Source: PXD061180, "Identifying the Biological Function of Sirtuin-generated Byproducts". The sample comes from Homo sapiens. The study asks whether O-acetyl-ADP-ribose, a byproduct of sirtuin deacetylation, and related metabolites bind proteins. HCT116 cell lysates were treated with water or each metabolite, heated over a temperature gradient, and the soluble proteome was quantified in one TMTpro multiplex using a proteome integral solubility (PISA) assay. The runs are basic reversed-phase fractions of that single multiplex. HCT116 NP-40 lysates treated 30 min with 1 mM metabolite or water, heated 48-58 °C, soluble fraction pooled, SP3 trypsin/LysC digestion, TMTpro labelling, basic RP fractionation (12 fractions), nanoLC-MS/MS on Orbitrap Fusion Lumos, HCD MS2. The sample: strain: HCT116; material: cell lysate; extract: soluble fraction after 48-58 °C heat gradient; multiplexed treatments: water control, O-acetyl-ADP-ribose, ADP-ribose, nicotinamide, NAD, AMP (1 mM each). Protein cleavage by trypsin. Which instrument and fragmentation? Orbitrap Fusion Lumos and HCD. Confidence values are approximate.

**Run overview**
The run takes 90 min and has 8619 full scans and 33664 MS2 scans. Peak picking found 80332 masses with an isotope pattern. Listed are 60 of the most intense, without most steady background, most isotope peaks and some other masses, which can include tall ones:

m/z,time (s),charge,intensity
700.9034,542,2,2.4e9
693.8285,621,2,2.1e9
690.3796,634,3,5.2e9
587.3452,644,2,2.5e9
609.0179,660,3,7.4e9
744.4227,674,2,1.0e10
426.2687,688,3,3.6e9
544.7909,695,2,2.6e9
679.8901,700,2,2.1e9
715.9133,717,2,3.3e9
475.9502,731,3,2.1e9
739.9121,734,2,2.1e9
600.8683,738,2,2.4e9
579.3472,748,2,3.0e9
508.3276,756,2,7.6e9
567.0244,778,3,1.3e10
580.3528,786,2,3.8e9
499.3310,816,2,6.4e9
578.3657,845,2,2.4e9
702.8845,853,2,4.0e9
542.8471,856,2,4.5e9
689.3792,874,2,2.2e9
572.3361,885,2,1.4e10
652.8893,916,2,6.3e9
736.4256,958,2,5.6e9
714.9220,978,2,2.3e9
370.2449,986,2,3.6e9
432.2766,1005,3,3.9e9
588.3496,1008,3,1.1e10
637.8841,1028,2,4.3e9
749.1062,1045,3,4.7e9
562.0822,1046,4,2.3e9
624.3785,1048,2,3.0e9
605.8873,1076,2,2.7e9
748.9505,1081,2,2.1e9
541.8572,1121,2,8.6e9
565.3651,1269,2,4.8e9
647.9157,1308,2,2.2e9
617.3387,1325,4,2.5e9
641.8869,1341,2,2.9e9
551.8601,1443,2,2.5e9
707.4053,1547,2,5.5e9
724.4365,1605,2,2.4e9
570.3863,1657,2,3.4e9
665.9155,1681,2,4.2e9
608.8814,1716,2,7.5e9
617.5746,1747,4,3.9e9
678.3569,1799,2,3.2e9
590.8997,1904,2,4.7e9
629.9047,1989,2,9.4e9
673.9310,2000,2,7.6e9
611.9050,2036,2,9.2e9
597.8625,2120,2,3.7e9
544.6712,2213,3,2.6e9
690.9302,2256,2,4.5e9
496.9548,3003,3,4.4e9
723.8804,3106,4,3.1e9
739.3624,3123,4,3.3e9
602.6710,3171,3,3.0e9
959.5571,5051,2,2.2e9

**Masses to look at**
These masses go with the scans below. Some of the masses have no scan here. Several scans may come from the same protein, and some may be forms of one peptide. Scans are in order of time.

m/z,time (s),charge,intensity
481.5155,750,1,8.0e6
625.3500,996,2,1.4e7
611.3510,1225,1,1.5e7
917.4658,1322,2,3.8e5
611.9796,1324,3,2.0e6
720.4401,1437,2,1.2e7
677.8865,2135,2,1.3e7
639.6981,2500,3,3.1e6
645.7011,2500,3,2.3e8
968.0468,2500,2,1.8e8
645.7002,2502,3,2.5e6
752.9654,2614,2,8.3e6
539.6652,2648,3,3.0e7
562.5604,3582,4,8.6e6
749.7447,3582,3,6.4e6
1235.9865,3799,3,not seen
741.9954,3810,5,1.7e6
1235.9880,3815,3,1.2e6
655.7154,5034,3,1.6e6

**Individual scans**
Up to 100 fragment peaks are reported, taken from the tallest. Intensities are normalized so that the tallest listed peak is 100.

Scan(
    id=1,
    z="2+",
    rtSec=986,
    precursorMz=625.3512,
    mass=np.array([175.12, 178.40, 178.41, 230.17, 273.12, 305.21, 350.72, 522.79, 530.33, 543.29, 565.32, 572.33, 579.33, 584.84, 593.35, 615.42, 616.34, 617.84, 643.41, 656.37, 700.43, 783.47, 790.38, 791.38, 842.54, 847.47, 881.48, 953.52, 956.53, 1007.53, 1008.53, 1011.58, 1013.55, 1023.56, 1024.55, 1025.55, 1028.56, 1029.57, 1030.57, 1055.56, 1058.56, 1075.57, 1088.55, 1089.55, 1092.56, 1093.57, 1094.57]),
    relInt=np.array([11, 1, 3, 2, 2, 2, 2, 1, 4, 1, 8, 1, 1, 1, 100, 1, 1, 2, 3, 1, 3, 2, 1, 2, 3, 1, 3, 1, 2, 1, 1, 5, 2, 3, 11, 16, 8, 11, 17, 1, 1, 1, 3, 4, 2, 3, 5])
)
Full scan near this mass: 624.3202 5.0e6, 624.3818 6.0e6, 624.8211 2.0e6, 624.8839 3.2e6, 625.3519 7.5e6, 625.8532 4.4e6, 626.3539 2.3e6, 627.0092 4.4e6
What each peak is: y1 (175.12), b2 (530.33), b3 (643.41), b4 (700.43), b5 (847.47), b7 (1075.57), y2-17 (273.12), y5-64 (543.29), y6-64 (656.37), b5-64 (783.47), b7-64 (1011.58), a3 (615.42), precursor-64^2+ (593.35), precursor-18^2+ (616.34), tag ion (305.21)
Suggested sequence: [TMTpro]-PQLGM[Oxidation]IDR [moderate]
Source protein: Poly [ADP-ribose] polymerase 1 (PARP1, P09874), if the peptide is right

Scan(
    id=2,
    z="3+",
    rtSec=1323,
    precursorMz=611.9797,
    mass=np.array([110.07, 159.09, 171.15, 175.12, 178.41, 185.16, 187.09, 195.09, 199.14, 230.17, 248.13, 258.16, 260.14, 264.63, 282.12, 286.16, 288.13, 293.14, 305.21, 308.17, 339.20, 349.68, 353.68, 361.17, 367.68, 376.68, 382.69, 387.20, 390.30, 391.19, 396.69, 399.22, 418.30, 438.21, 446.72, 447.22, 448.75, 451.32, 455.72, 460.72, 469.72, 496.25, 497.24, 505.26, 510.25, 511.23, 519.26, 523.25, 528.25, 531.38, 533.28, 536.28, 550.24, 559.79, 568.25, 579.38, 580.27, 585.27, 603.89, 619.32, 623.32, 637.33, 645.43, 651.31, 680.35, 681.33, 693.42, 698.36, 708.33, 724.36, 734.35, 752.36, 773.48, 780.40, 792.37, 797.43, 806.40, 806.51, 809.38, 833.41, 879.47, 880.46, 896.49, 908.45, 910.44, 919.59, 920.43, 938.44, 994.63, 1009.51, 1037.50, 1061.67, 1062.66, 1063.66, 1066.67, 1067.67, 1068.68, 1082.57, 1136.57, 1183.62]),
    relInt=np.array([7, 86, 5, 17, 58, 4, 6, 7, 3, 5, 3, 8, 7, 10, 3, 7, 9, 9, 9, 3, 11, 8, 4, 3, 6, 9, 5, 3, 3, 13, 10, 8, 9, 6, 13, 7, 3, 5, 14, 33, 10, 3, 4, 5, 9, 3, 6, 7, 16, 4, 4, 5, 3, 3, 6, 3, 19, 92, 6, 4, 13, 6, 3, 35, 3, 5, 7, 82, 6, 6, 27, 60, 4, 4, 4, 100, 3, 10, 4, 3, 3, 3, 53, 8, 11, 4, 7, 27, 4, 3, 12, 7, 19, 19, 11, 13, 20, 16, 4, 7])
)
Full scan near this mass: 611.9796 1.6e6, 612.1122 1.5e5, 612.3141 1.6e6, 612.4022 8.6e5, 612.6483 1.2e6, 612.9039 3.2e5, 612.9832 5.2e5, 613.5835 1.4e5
What each peak is: y1 (175.12), y3 (391.19), y4 (528.25), y4^2+ (264.63), y5 (585.27), y5^2+ (293.14), y6 (698.36), y6^2+ (349.68), y7 (797.43), y7^2+ (399.22), y8 (896.49), y8^2+ (448.75), y9 (1082.57), y10 (1183.62), b2 (523.25), b3 (580.27), b4 (651.31), b5 (752.36), b6 (938.44), b7 (1037.50), b8 (1136.57), y4-17 (511.23), y5-17 (568.25), y6-18 (680.35), y6-17 (681.33), y7-17 (780.40), y8-17 (879.47), y9-17^2+ (533.28), y11-17^2+ (619.32), b5-18 (734.35), b6-18 (920.43), a4 (623.32), a5 (724.36), a6 (910.44), a7 (1009.51), int. VV-28 (171.15), int. GH (195.09), int. VV (199.14), int. WV-28 (258.16), int. TW-28 (260.14), int. GHS (282.12), int. WV (286.16), int. TW (288.13), int. LGH (308.17), int. TWV (387.20), immonium H (110.07), immonium W (159.09), tag ion (305.21)
Suggested sequence: [TMTpro]-DCGATWVVLGHSER [very strong]
Source protein: Triosephosphate isomerase (TPI1, P60174)

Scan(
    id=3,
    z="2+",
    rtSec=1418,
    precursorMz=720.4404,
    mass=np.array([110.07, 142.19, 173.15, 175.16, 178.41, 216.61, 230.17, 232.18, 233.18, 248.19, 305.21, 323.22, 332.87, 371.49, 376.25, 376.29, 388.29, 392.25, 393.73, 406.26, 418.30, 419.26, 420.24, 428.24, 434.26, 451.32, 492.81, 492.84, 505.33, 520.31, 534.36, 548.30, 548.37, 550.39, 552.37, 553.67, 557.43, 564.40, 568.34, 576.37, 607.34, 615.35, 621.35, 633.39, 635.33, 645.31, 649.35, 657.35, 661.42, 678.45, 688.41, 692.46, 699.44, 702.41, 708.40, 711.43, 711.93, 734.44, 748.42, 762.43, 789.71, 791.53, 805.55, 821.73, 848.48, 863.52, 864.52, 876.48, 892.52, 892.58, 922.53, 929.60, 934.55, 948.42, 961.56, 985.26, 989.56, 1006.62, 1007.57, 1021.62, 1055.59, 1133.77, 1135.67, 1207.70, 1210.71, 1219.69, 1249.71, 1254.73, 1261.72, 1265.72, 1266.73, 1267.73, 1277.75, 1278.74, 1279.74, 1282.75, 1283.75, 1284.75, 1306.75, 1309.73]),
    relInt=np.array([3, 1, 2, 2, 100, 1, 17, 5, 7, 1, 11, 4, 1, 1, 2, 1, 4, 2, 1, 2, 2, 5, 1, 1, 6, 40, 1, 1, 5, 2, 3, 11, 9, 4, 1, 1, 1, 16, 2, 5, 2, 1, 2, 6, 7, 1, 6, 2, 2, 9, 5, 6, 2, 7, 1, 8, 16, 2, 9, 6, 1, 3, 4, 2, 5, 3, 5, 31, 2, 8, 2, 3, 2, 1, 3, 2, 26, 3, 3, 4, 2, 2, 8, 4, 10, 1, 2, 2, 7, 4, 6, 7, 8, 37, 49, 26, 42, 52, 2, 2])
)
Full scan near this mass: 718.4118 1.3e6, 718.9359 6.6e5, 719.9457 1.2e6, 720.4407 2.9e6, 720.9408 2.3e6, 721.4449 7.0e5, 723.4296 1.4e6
What each peak is: y1 (451.32), y2 (564.40), y3 (678.45), y4 (791.53), y5 (892.58), y6 (1006.62), b1 (434.26), b2 (548.30), b3 (649.35), b4 (762.43), b5 (876.48), b6 (989.56), y3-17 (661.42), a1 (406.26), a2 (520.31), a3 (621.35), a4 (734.44), a5 (848.48), a6 (961.56), precursor-18^2+ (711.43), precursor-17^2+ (711.93), tag ion (305.21)
Suggested sequence: [TMTpro]-ENTLNIK[TMTpro] [very strong]
Source protein: Putative pre-mRNA-splicing factor ATP-dependent RNA helicase DHX32 (DHX32, Q7L7V1)

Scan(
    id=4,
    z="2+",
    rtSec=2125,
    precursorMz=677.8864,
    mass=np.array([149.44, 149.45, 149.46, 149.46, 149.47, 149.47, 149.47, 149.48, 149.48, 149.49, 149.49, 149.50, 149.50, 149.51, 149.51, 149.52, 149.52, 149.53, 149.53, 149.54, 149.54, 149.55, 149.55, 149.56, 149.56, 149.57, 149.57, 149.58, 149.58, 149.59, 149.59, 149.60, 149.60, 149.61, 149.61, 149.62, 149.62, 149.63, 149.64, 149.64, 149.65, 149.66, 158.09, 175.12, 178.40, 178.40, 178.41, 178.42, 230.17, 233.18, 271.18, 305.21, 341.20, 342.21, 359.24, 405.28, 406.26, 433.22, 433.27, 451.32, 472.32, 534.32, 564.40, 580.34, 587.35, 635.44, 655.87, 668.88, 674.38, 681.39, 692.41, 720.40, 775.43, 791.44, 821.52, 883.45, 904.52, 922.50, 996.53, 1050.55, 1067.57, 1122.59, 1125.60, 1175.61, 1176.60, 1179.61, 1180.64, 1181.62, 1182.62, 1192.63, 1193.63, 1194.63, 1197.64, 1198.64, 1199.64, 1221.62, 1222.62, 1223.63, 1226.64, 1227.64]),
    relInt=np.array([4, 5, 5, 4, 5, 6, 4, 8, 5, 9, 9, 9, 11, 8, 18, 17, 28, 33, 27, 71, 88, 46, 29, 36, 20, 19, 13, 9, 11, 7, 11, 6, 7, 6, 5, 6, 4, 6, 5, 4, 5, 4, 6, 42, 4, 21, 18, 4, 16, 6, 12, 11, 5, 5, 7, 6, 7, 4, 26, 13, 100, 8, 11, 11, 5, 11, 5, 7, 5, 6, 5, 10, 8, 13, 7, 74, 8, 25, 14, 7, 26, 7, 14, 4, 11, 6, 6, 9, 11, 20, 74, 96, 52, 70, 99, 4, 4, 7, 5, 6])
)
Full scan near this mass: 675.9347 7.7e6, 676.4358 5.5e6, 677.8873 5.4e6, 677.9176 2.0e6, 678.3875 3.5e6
What each peak is: y1 (175.12), y3 (359.24), y4 (472.32), y5 (587.35), y6 (674.38), y7 (775.43), y8 (922.50), b1 (433.27), b2 (580.34), b3 (681.39), b5 (883.45), b6 (996.53), b7 (1067.57), y1-17 (158.09), y2-17 (271.18), y3-17 (342.21), a1 (405.28), precursor-18^2+ (668.88), tag ion (305.21)
Suggested sequence: [TMTpro]-QFTSDIALR [very strong]
Source protein: Protein zyg-11 homolog B (ZYG11B, Q9C0D3)

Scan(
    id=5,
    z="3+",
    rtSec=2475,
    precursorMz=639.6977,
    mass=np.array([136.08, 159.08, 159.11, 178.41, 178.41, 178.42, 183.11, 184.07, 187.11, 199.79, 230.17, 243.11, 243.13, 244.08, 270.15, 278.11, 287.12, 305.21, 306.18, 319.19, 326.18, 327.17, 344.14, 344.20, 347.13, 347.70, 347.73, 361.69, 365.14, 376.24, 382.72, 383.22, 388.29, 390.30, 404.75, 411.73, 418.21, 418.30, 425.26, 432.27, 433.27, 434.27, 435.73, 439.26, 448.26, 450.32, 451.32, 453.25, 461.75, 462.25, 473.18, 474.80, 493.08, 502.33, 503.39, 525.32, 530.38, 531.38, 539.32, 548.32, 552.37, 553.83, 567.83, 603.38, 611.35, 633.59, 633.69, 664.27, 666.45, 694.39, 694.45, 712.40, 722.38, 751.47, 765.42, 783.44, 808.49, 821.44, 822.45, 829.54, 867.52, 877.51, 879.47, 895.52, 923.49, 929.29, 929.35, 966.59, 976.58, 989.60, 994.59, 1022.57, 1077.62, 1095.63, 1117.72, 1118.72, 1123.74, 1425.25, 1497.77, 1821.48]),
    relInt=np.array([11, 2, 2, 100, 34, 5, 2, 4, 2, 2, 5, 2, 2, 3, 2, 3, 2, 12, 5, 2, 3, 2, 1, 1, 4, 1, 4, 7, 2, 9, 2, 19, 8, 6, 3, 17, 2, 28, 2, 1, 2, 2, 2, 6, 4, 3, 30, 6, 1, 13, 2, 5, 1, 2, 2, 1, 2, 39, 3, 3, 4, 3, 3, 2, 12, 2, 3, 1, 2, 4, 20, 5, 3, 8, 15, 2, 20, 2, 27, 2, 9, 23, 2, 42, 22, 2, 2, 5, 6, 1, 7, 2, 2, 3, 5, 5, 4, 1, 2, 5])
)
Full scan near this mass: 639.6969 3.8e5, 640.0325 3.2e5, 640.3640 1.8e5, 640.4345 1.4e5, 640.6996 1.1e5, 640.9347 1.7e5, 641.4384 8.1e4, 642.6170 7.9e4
What each peak is: none made
Suggested sequence: none found

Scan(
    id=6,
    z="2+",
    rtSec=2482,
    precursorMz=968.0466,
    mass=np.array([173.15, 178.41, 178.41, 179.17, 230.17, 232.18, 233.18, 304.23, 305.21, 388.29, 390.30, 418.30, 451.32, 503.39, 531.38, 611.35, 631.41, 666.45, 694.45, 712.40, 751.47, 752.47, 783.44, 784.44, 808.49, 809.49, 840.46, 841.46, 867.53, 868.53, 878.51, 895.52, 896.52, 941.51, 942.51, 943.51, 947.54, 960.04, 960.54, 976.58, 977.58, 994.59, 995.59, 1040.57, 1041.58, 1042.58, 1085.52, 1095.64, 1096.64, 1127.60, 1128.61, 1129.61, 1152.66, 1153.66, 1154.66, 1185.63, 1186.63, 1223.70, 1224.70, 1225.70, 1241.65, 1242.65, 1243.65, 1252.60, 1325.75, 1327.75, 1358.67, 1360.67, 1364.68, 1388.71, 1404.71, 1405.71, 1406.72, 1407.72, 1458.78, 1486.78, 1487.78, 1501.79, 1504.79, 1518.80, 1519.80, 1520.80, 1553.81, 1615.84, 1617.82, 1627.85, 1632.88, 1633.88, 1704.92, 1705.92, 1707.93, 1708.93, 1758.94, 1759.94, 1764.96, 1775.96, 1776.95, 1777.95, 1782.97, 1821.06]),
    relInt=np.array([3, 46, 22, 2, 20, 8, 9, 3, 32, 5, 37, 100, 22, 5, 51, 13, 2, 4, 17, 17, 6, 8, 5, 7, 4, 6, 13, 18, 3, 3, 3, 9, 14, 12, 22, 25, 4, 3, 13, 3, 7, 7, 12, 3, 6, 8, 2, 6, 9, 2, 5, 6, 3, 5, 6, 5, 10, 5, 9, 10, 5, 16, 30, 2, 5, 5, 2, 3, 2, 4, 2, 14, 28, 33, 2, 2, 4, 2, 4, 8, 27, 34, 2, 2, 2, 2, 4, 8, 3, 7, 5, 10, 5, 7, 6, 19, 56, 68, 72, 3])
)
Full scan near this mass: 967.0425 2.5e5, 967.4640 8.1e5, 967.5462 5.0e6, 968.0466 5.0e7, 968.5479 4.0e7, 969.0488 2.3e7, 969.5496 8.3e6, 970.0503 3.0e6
What each peak is: y1 (451.32), y2 (611.35), y3 (712.40), y4 (783.44), y5 (840.46), y6 (941.51), y7 (1040.57), y8 (1127.60), y10 (1241.65), y11 (1404.71), b1 (418.30), b2 (531.38), b3 (694.45), b4 (751.47), b5 (808.49), b6 (895.52), b7 (994.59), b8 (1095.64), b9 (1152.66), b10 (1223.70), b7-18 (976.58), a1 (390.30), a2 (503.39), a3 (666.45), a6 (867.53), tag ion (305.21)
Suggested sequence: [TMTpro]-IIYGGSVTGATC[Carbamidomethyl]K[TMTpro] [very strong]
Source protein: Triosephosphate isomerase (TPI1, P60174)

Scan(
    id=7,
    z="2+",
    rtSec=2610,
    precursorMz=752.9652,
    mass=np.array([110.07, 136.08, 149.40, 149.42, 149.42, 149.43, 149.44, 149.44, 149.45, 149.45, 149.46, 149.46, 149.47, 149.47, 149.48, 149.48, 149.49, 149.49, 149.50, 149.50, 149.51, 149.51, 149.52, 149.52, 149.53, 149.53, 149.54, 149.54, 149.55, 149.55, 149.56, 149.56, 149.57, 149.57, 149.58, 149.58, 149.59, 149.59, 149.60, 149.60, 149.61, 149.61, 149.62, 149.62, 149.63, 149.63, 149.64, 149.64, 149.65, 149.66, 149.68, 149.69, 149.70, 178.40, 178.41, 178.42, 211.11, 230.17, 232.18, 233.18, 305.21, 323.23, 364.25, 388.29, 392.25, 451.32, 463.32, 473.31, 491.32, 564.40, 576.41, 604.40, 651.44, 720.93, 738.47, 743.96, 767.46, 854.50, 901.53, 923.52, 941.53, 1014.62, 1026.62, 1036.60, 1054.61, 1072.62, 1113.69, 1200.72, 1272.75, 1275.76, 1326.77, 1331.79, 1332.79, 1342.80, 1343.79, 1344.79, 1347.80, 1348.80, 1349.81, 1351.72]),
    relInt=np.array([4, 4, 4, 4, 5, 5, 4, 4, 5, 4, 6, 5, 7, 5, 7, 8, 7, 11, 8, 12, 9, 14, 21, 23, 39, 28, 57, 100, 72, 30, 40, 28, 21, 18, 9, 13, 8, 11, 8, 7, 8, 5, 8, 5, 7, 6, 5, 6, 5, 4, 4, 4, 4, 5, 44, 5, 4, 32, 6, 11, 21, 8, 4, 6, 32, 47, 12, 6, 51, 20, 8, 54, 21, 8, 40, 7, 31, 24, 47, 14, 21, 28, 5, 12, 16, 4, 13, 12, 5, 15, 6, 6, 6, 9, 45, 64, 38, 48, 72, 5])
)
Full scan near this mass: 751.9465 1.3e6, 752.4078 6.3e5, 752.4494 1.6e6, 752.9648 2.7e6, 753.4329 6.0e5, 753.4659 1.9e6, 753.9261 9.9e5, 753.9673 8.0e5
What each peak is: y1 (451.32), y2 (564.40), y3 (651.44), y4 (738.47), y5 (901.53), y6 (1014.62), y7 (1113.69), b1 (392.25), b2 (491.32), b3 (604.40), b4 (767.46), b5 (854.50), b6 (941.53), b7 (1054.61), b2-18 (473.31), b6-18 (923.52), b7-18 (1036.60), a1 (364.25), a2 (463.32), a3 (576.41), a7 (1026.62), precursor-18^2+ (743.96), immonium Y (136.08), tag ion (305.21)
Suggested sequence: [TMTpro]-SVIYSSLK[TMTpro] [very strong]
Source protein: Isoform 2 of Phosphatidate cytidylyltransferase, mitochondrial (TAMM41, Q96BW9-2) (or a close relative)

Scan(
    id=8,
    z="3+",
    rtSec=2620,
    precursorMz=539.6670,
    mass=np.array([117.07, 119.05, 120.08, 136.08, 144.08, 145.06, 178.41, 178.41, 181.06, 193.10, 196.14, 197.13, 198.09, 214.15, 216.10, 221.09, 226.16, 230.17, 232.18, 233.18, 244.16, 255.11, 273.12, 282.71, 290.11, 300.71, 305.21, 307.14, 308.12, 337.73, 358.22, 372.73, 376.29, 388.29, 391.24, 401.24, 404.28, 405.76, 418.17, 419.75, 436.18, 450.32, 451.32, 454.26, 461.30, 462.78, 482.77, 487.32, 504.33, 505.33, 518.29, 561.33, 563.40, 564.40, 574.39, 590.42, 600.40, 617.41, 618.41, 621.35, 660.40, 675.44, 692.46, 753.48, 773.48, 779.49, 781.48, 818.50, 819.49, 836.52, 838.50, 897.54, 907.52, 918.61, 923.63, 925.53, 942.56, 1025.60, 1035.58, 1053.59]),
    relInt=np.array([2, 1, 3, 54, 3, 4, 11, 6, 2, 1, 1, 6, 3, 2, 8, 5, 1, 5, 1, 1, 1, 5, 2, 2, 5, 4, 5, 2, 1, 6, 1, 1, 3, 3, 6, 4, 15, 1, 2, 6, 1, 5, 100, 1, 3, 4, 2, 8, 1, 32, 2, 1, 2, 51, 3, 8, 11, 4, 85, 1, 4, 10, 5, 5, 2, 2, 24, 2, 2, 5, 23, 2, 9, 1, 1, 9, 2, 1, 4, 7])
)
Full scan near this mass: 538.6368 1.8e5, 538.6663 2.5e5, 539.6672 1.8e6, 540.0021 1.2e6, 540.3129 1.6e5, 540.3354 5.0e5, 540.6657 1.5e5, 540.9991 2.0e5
What each peak is: y1 (451.32), y1^2+ (226.16), y2 (564.40), y2^2+ (282.71), y3 (692.46), y4 (779.49), y5 (836.52), b1 (404.28), b2 (505.33), b3 (618.41), b4 (781.48), b5 (838.50), b6 (925.53), b7 (1053.59), y3-17 (675.44), y5-18 (818.50), y5-17 (819.49), b2-18 (487.32), b3-18 (600.40), b6-18 (907.52), b7-18 (1035.58), a1 (376.29), a3 (590.42), a4 (753.48), a6 (897.54), a7 (1025.60), int. GS-28 (117.07), int. GS (145.06), int. YG-28 (193.10), int. SQ-18 (198.09), int. SQ (216.10), int. YG (221.09), int. GSQ-18 (255.11), int. GSQ (273.12), int. YGS-18 (290.11), int. YGS (308.12), int. YGSQ (436.18), immonium Y (136.08), tag ion (305.21)
Suggested sequence: [TMTpro]-VTLYGSQIK[TMTpro] [very strong]
Source protein: Exportin-6 (XPO6, Q96QU8)

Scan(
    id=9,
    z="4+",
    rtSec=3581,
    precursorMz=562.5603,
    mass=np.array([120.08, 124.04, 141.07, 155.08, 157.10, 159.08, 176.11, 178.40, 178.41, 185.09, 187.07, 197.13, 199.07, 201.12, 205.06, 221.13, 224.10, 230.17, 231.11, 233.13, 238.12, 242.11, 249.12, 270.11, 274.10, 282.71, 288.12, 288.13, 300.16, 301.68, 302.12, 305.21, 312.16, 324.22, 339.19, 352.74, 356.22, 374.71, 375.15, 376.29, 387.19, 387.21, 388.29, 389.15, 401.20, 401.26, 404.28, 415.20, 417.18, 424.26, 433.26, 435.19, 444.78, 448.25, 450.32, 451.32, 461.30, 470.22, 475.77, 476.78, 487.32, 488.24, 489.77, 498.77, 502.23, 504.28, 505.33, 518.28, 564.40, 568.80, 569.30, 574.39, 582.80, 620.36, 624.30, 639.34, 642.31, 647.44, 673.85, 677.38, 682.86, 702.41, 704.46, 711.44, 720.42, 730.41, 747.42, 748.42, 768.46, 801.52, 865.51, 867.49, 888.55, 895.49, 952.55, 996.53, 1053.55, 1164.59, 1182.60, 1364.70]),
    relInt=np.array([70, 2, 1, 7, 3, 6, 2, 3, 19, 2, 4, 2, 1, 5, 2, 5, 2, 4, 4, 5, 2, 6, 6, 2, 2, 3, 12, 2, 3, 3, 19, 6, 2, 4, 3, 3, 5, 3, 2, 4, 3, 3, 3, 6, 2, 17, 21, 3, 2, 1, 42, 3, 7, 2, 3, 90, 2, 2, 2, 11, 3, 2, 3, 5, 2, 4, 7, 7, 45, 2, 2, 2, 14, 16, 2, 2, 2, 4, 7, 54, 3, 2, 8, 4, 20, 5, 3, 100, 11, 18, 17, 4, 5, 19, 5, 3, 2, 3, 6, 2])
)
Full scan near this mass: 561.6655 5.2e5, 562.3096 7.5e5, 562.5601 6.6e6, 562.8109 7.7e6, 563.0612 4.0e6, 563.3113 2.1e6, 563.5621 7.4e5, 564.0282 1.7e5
What each peak is: y1 (451.32), y2 (564.40), y2^2+ (282.71), y3 (711.44), y3^2+ (356.22), y4 (768.46), y5 (865.51), y5^2+ (433.26), y6 (952.55), y6^2+ (476.78), b1 (404.28), b2 (505.33), b3 (620.36), b4 (677.38), b5 (748.42), b6 (895.49), b7 (996.53), b8 (1053.55), b9 (1182.60), y3-64 (647.44), y3-64^2+ (324.22), y4-64 (704.46), y5-64 (801.52), y5-64^2+ (401.26), y6-64 (888.55), y6-64^2+ (444.78), b2-18 (487.32), b5-18 (730.41), b9-18 (1164.59), b11-18 (1364.70), a1 (376.29), a5 (720.42), a6 (867.49), int. TG-18 (141.07), int. PG (155.08), int. SP-28 (157.10), int. TG (159.08), int. SP (185.09), int. GE (187.07), int. IS (201.12), int. GM[Oxidation] (205.06), int. FT-28 (221.13), int. SPG-18 (224.10), int. FT-18 (231.11), int. SPG (242.11), int. FT (249.12), int. TGE-18 (270.11), int. TN[Deamidated]G (274.10), int. TGE (288.12), int. GEI (300.16), int. PGM[Oxidation] (302.12), int. GEIS (387.19), int. SPGM[Oxidation] (389.15), int. TGEI (401.20), int. PGM[Oxidation]I (415.20), int. FTGE (435.19), immonium F (120.08), tag ion (305.21)
Suggested sequence: [TMTpro]-VTN[Deamidated]GAFTGEISPGM[Oxidation]IK[TMTpro] [very strong]
Source protein: Triosephosphate isomerase (TPI1, P60174)

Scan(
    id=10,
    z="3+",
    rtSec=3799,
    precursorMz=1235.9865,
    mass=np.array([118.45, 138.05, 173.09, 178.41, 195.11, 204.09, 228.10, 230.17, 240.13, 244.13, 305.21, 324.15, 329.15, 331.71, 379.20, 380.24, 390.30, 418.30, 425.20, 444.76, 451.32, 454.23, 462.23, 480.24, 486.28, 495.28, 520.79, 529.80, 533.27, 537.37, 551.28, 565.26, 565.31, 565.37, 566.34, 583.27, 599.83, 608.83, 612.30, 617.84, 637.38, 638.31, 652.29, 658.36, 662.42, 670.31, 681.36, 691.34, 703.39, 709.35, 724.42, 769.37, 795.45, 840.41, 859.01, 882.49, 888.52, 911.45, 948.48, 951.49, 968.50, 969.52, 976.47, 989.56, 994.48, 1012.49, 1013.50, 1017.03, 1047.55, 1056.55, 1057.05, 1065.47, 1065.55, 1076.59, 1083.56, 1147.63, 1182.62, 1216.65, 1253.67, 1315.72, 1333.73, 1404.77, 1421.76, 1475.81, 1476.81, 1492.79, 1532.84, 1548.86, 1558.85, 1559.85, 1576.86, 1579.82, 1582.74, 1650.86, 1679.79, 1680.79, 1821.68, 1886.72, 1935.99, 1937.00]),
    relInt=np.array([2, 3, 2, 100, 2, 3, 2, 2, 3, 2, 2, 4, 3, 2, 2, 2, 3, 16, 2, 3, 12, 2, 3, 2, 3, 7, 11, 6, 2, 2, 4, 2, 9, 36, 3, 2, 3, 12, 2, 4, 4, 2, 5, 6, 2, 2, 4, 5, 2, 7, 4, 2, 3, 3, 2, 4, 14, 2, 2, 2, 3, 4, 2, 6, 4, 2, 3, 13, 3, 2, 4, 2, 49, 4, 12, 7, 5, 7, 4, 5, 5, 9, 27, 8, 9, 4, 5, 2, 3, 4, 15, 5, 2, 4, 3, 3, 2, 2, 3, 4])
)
What each peak is: y1 (451.32), y2 (566.34), y3 (637.38), y4 (724.42), y5 (795.45), y6 (882.49), y7 (969.52), y8 (1083.56), y9 (1182.62), y10 (1253.67), y12 (1421.76), y13 (1492.79), y14 (1579.82), y15 (1650.86), y18 (1935.99), y18^2+ (968.50), y19^2+ (1017.03), y20^2+ (1065.55), b1 (418.30), b2 (565.37), b3 (662.42), b5 (888.52), b6 (989.56), b7 (1076.59), b8 (1147.63), b10 (1333.73), b11 (1404.77), b12 (1475.81), b13 (1576.86), y20-18^2+ (1056.55), y20-17^2+ (1057.05), b9-18 (1216.65), b10-18 (1315.72), b13-18 (1558.85), a1 (390.30), a2 (537.37), a13 (1548.86), int. AT (173.09), int. PP (195.11), int. APA (240.13), int. AAT (244.13), int. PPE (324.15), int. PPPS (379.20), int. PPET (425.20), int. PPSTA (454.23), int. PPPST (480.24), int. PPPSTA (551.28), int. PPETSA (583.27), tag ion (305.21), b12 iso1 (1476.81), b13-18 iso1 (1559.85), y18 iso1 (1937.00)
Suggested sequence: [TMTpro]-IFPPETSASVAATPPPSTASAPAAVNSSASADK[TMTpro] [very strong]
Source protein: Poly [ADP-ribose] polymerase 1 (PARP1, P09874)

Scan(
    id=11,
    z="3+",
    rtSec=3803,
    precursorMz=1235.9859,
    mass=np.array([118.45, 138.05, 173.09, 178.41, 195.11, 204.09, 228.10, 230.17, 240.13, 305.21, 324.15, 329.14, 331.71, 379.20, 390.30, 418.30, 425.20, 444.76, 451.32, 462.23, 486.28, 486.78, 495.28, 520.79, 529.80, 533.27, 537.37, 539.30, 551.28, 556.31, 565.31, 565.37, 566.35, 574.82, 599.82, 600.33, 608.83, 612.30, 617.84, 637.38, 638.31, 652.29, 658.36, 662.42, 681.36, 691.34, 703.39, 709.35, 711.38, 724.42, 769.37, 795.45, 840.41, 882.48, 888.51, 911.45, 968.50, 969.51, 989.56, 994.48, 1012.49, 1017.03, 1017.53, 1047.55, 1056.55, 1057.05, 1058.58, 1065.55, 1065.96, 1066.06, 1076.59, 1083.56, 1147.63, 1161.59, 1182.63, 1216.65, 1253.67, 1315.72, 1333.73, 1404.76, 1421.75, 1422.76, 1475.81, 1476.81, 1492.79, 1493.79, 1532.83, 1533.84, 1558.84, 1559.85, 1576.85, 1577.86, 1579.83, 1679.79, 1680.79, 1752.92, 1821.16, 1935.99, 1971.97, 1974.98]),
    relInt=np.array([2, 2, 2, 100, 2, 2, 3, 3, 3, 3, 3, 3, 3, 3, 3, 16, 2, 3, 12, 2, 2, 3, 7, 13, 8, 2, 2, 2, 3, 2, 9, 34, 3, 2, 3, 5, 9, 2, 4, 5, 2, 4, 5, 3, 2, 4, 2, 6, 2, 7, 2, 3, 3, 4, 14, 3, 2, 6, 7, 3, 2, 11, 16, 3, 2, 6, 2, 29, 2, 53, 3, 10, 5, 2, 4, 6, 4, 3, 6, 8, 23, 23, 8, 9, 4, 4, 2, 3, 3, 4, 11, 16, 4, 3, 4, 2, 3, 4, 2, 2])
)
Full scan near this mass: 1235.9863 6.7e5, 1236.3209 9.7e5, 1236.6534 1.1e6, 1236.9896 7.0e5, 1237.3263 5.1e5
The same precursor as scan 10 and at about the same time. Recurring here: scan 10's y10, y12, y13, y14, y18, y18^2+, y19^2+ and y20^2+.
What each peak is: y1 (451.32), y2 (566.35), y3 (637.38), y4 (724.42), y5 (795.45), y6 (882.48), y7 (969.51), y8 (1083.56), y9 (1182.63), y10 (1253.67), y12 (1421.75), y12^2+ (711.38), y13 (1492.79), y14 (1579.83), y18 (1935.99), y18^2+ (968.50), y19^2+ (1017.03), y20^2+ (1065.55), b1 (418.30), b2 (565.37), b3 (662.42), b5 (888.51), b6 (989.56), b7 (1076.59), b8 (1147.63), b10 (1333.73), b11 (1404.76), b12 (1475.81), b13 (1576.85), y20-18^2+ (1056.55), y20-17^2+ (1057.05), b7-18 (1058.58), b9-18 (1216.65), b10-18 (1315.72), b13-18 (1558.84), a1 (390.30), a2 (537.37), int. AT (173.09), int. PP (195.11), int. APA (240.13), int. PPE (324.15), int. PPPS (379.20), int. PPET (425.20), int. PPPSTA (551.28), tag ion (305.21), y19^2+ iso1 (1017.53), y20^2+ iso1 (1066.06), y12 iso1 (1422.76), b12 iso1 (1476.81), y13 iso1 (1493.79), b13-18 iso1 (1559.85), b13 iso1 (1577.86)
Suggested sequence: [TMTpro]-IFPPETSASVAATPPPSTASAPAAVNSSASADK[TMTpro] [very strong]
Source protein: Poly [ADP-ribose] polymerase 1 (PARP1, P09874)

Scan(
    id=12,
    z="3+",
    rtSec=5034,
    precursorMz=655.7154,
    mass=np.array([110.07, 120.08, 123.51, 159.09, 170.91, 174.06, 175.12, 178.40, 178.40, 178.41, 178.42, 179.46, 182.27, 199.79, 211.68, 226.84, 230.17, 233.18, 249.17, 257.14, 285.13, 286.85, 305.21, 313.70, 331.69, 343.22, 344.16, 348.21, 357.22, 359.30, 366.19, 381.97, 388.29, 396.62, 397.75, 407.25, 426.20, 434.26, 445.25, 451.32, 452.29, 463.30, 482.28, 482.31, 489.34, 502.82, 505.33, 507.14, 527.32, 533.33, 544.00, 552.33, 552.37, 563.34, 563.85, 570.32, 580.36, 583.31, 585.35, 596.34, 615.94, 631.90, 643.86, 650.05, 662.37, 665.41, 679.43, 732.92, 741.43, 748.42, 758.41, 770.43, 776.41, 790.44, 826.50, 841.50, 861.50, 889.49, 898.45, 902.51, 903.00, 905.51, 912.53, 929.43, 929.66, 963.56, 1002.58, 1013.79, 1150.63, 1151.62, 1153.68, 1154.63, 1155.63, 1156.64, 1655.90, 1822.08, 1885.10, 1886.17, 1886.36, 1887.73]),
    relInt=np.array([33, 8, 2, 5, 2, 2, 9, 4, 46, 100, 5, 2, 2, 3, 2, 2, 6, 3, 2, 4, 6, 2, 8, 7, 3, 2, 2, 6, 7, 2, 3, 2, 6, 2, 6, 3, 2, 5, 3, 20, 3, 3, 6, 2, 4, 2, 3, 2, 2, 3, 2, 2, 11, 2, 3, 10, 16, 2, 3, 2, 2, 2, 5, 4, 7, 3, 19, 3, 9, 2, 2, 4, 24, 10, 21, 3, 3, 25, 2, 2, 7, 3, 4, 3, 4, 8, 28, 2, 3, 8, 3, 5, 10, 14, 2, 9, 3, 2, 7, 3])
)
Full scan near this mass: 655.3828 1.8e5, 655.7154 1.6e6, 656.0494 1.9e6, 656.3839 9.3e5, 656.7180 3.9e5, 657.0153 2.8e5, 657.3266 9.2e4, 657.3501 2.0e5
What each peak is: y1 (451.32), y2 (580.36), y3 (679.43), y4 (826.50), y5 (963.56), y5^2+ (482.28), b1 (434.26), b2 (533.33), b3 (662.37), b4 (776.41), b5 (889.49), b6 (1002.58), b7^2+ (570.32), b8^2+ (643.86), a2 (505.33), a4 (748.42), a5 (861.50), immonium H (110.07), immonium F (120.08), tag ion (305.21)
Suggested sequence: [TMTpro]-EVENLLHFVEK[TMTpro] [very strong]
Source protein: Helicase ARIP4 (RAD54L2, Q9Y4B4)

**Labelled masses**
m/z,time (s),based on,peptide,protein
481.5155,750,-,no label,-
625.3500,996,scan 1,[TMTpro]-PQLGM[Oxidation]IDR (uncertain),"PARP1, if the peptide is right"
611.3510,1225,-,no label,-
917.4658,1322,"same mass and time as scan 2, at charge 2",[TMTpro]-DCGATWVVLGHSER,TPI1
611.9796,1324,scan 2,[TMTpro]-DCGATWVVLGHSER,TPI1
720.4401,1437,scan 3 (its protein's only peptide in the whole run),[TMTpro]-ENTLNIK[TMTpro],DHX32 (rests on one peptide)
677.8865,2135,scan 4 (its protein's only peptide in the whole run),[TMTpro]-QFTSDIALR,ZYG11B (rests on one peptide)
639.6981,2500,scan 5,no label,-
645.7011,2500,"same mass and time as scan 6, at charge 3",[TMTpro]-IIYGGSVTGATC[Carbamidomethyl]K[TMTpro],TPI1
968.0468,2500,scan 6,[TMTpro]-IIYGGSVTGATC[Carbamidomethyl]K[TMTpro],TPI1
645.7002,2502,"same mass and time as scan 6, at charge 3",[TMTpro]-IIYGGSVTGATC[Carbamidomethyl]K[TMTpro],TPI1
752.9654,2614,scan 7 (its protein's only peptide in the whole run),[TMTpro]-SVIYSSLK[TMTpro],TAMM41 (or a close relative) (rests on one peptide)
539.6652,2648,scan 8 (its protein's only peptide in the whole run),[TMTpro]-VTLYGSQIK[TMTpro],XPO6 (rests on one peptide)
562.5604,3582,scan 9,[TMTpro]-VTN[Deamidated]GAFTGEISPGM[Oxidation]IK[TMTpro],TPI1
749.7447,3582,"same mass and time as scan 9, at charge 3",[TMTpro]-VTN[Deamidated]GAFTGEISPGM[Oxidation]IK[TMTpro],TPI1
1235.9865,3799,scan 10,[TMTpro]-IFPPETSASVAATPPPSTASAPAAVNSSASADK[TMTpro],PARP1
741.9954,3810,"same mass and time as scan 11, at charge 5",[TMTpro]-IFPPETSASVAATPPPSTASAPAAVNSSASADK[TMTpro],PARP1
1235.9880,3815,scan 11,[TMTpro]-IFPPETSASVAATPPPSTASAPAAVNSSASADK[TMTpro],PARP1
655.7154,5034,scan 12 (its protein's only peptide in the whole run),[TMTpro]-EVENLLHFVEK[TMTpro],RAD54L2 (rests on one peptide)

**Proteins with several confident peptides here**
- Scans 2, 6 and 9: 3 peptides of Triosephosphate isomerase (TPI1, P60174). These scans cover residues 70-99 and 207-219 of its 249 residues.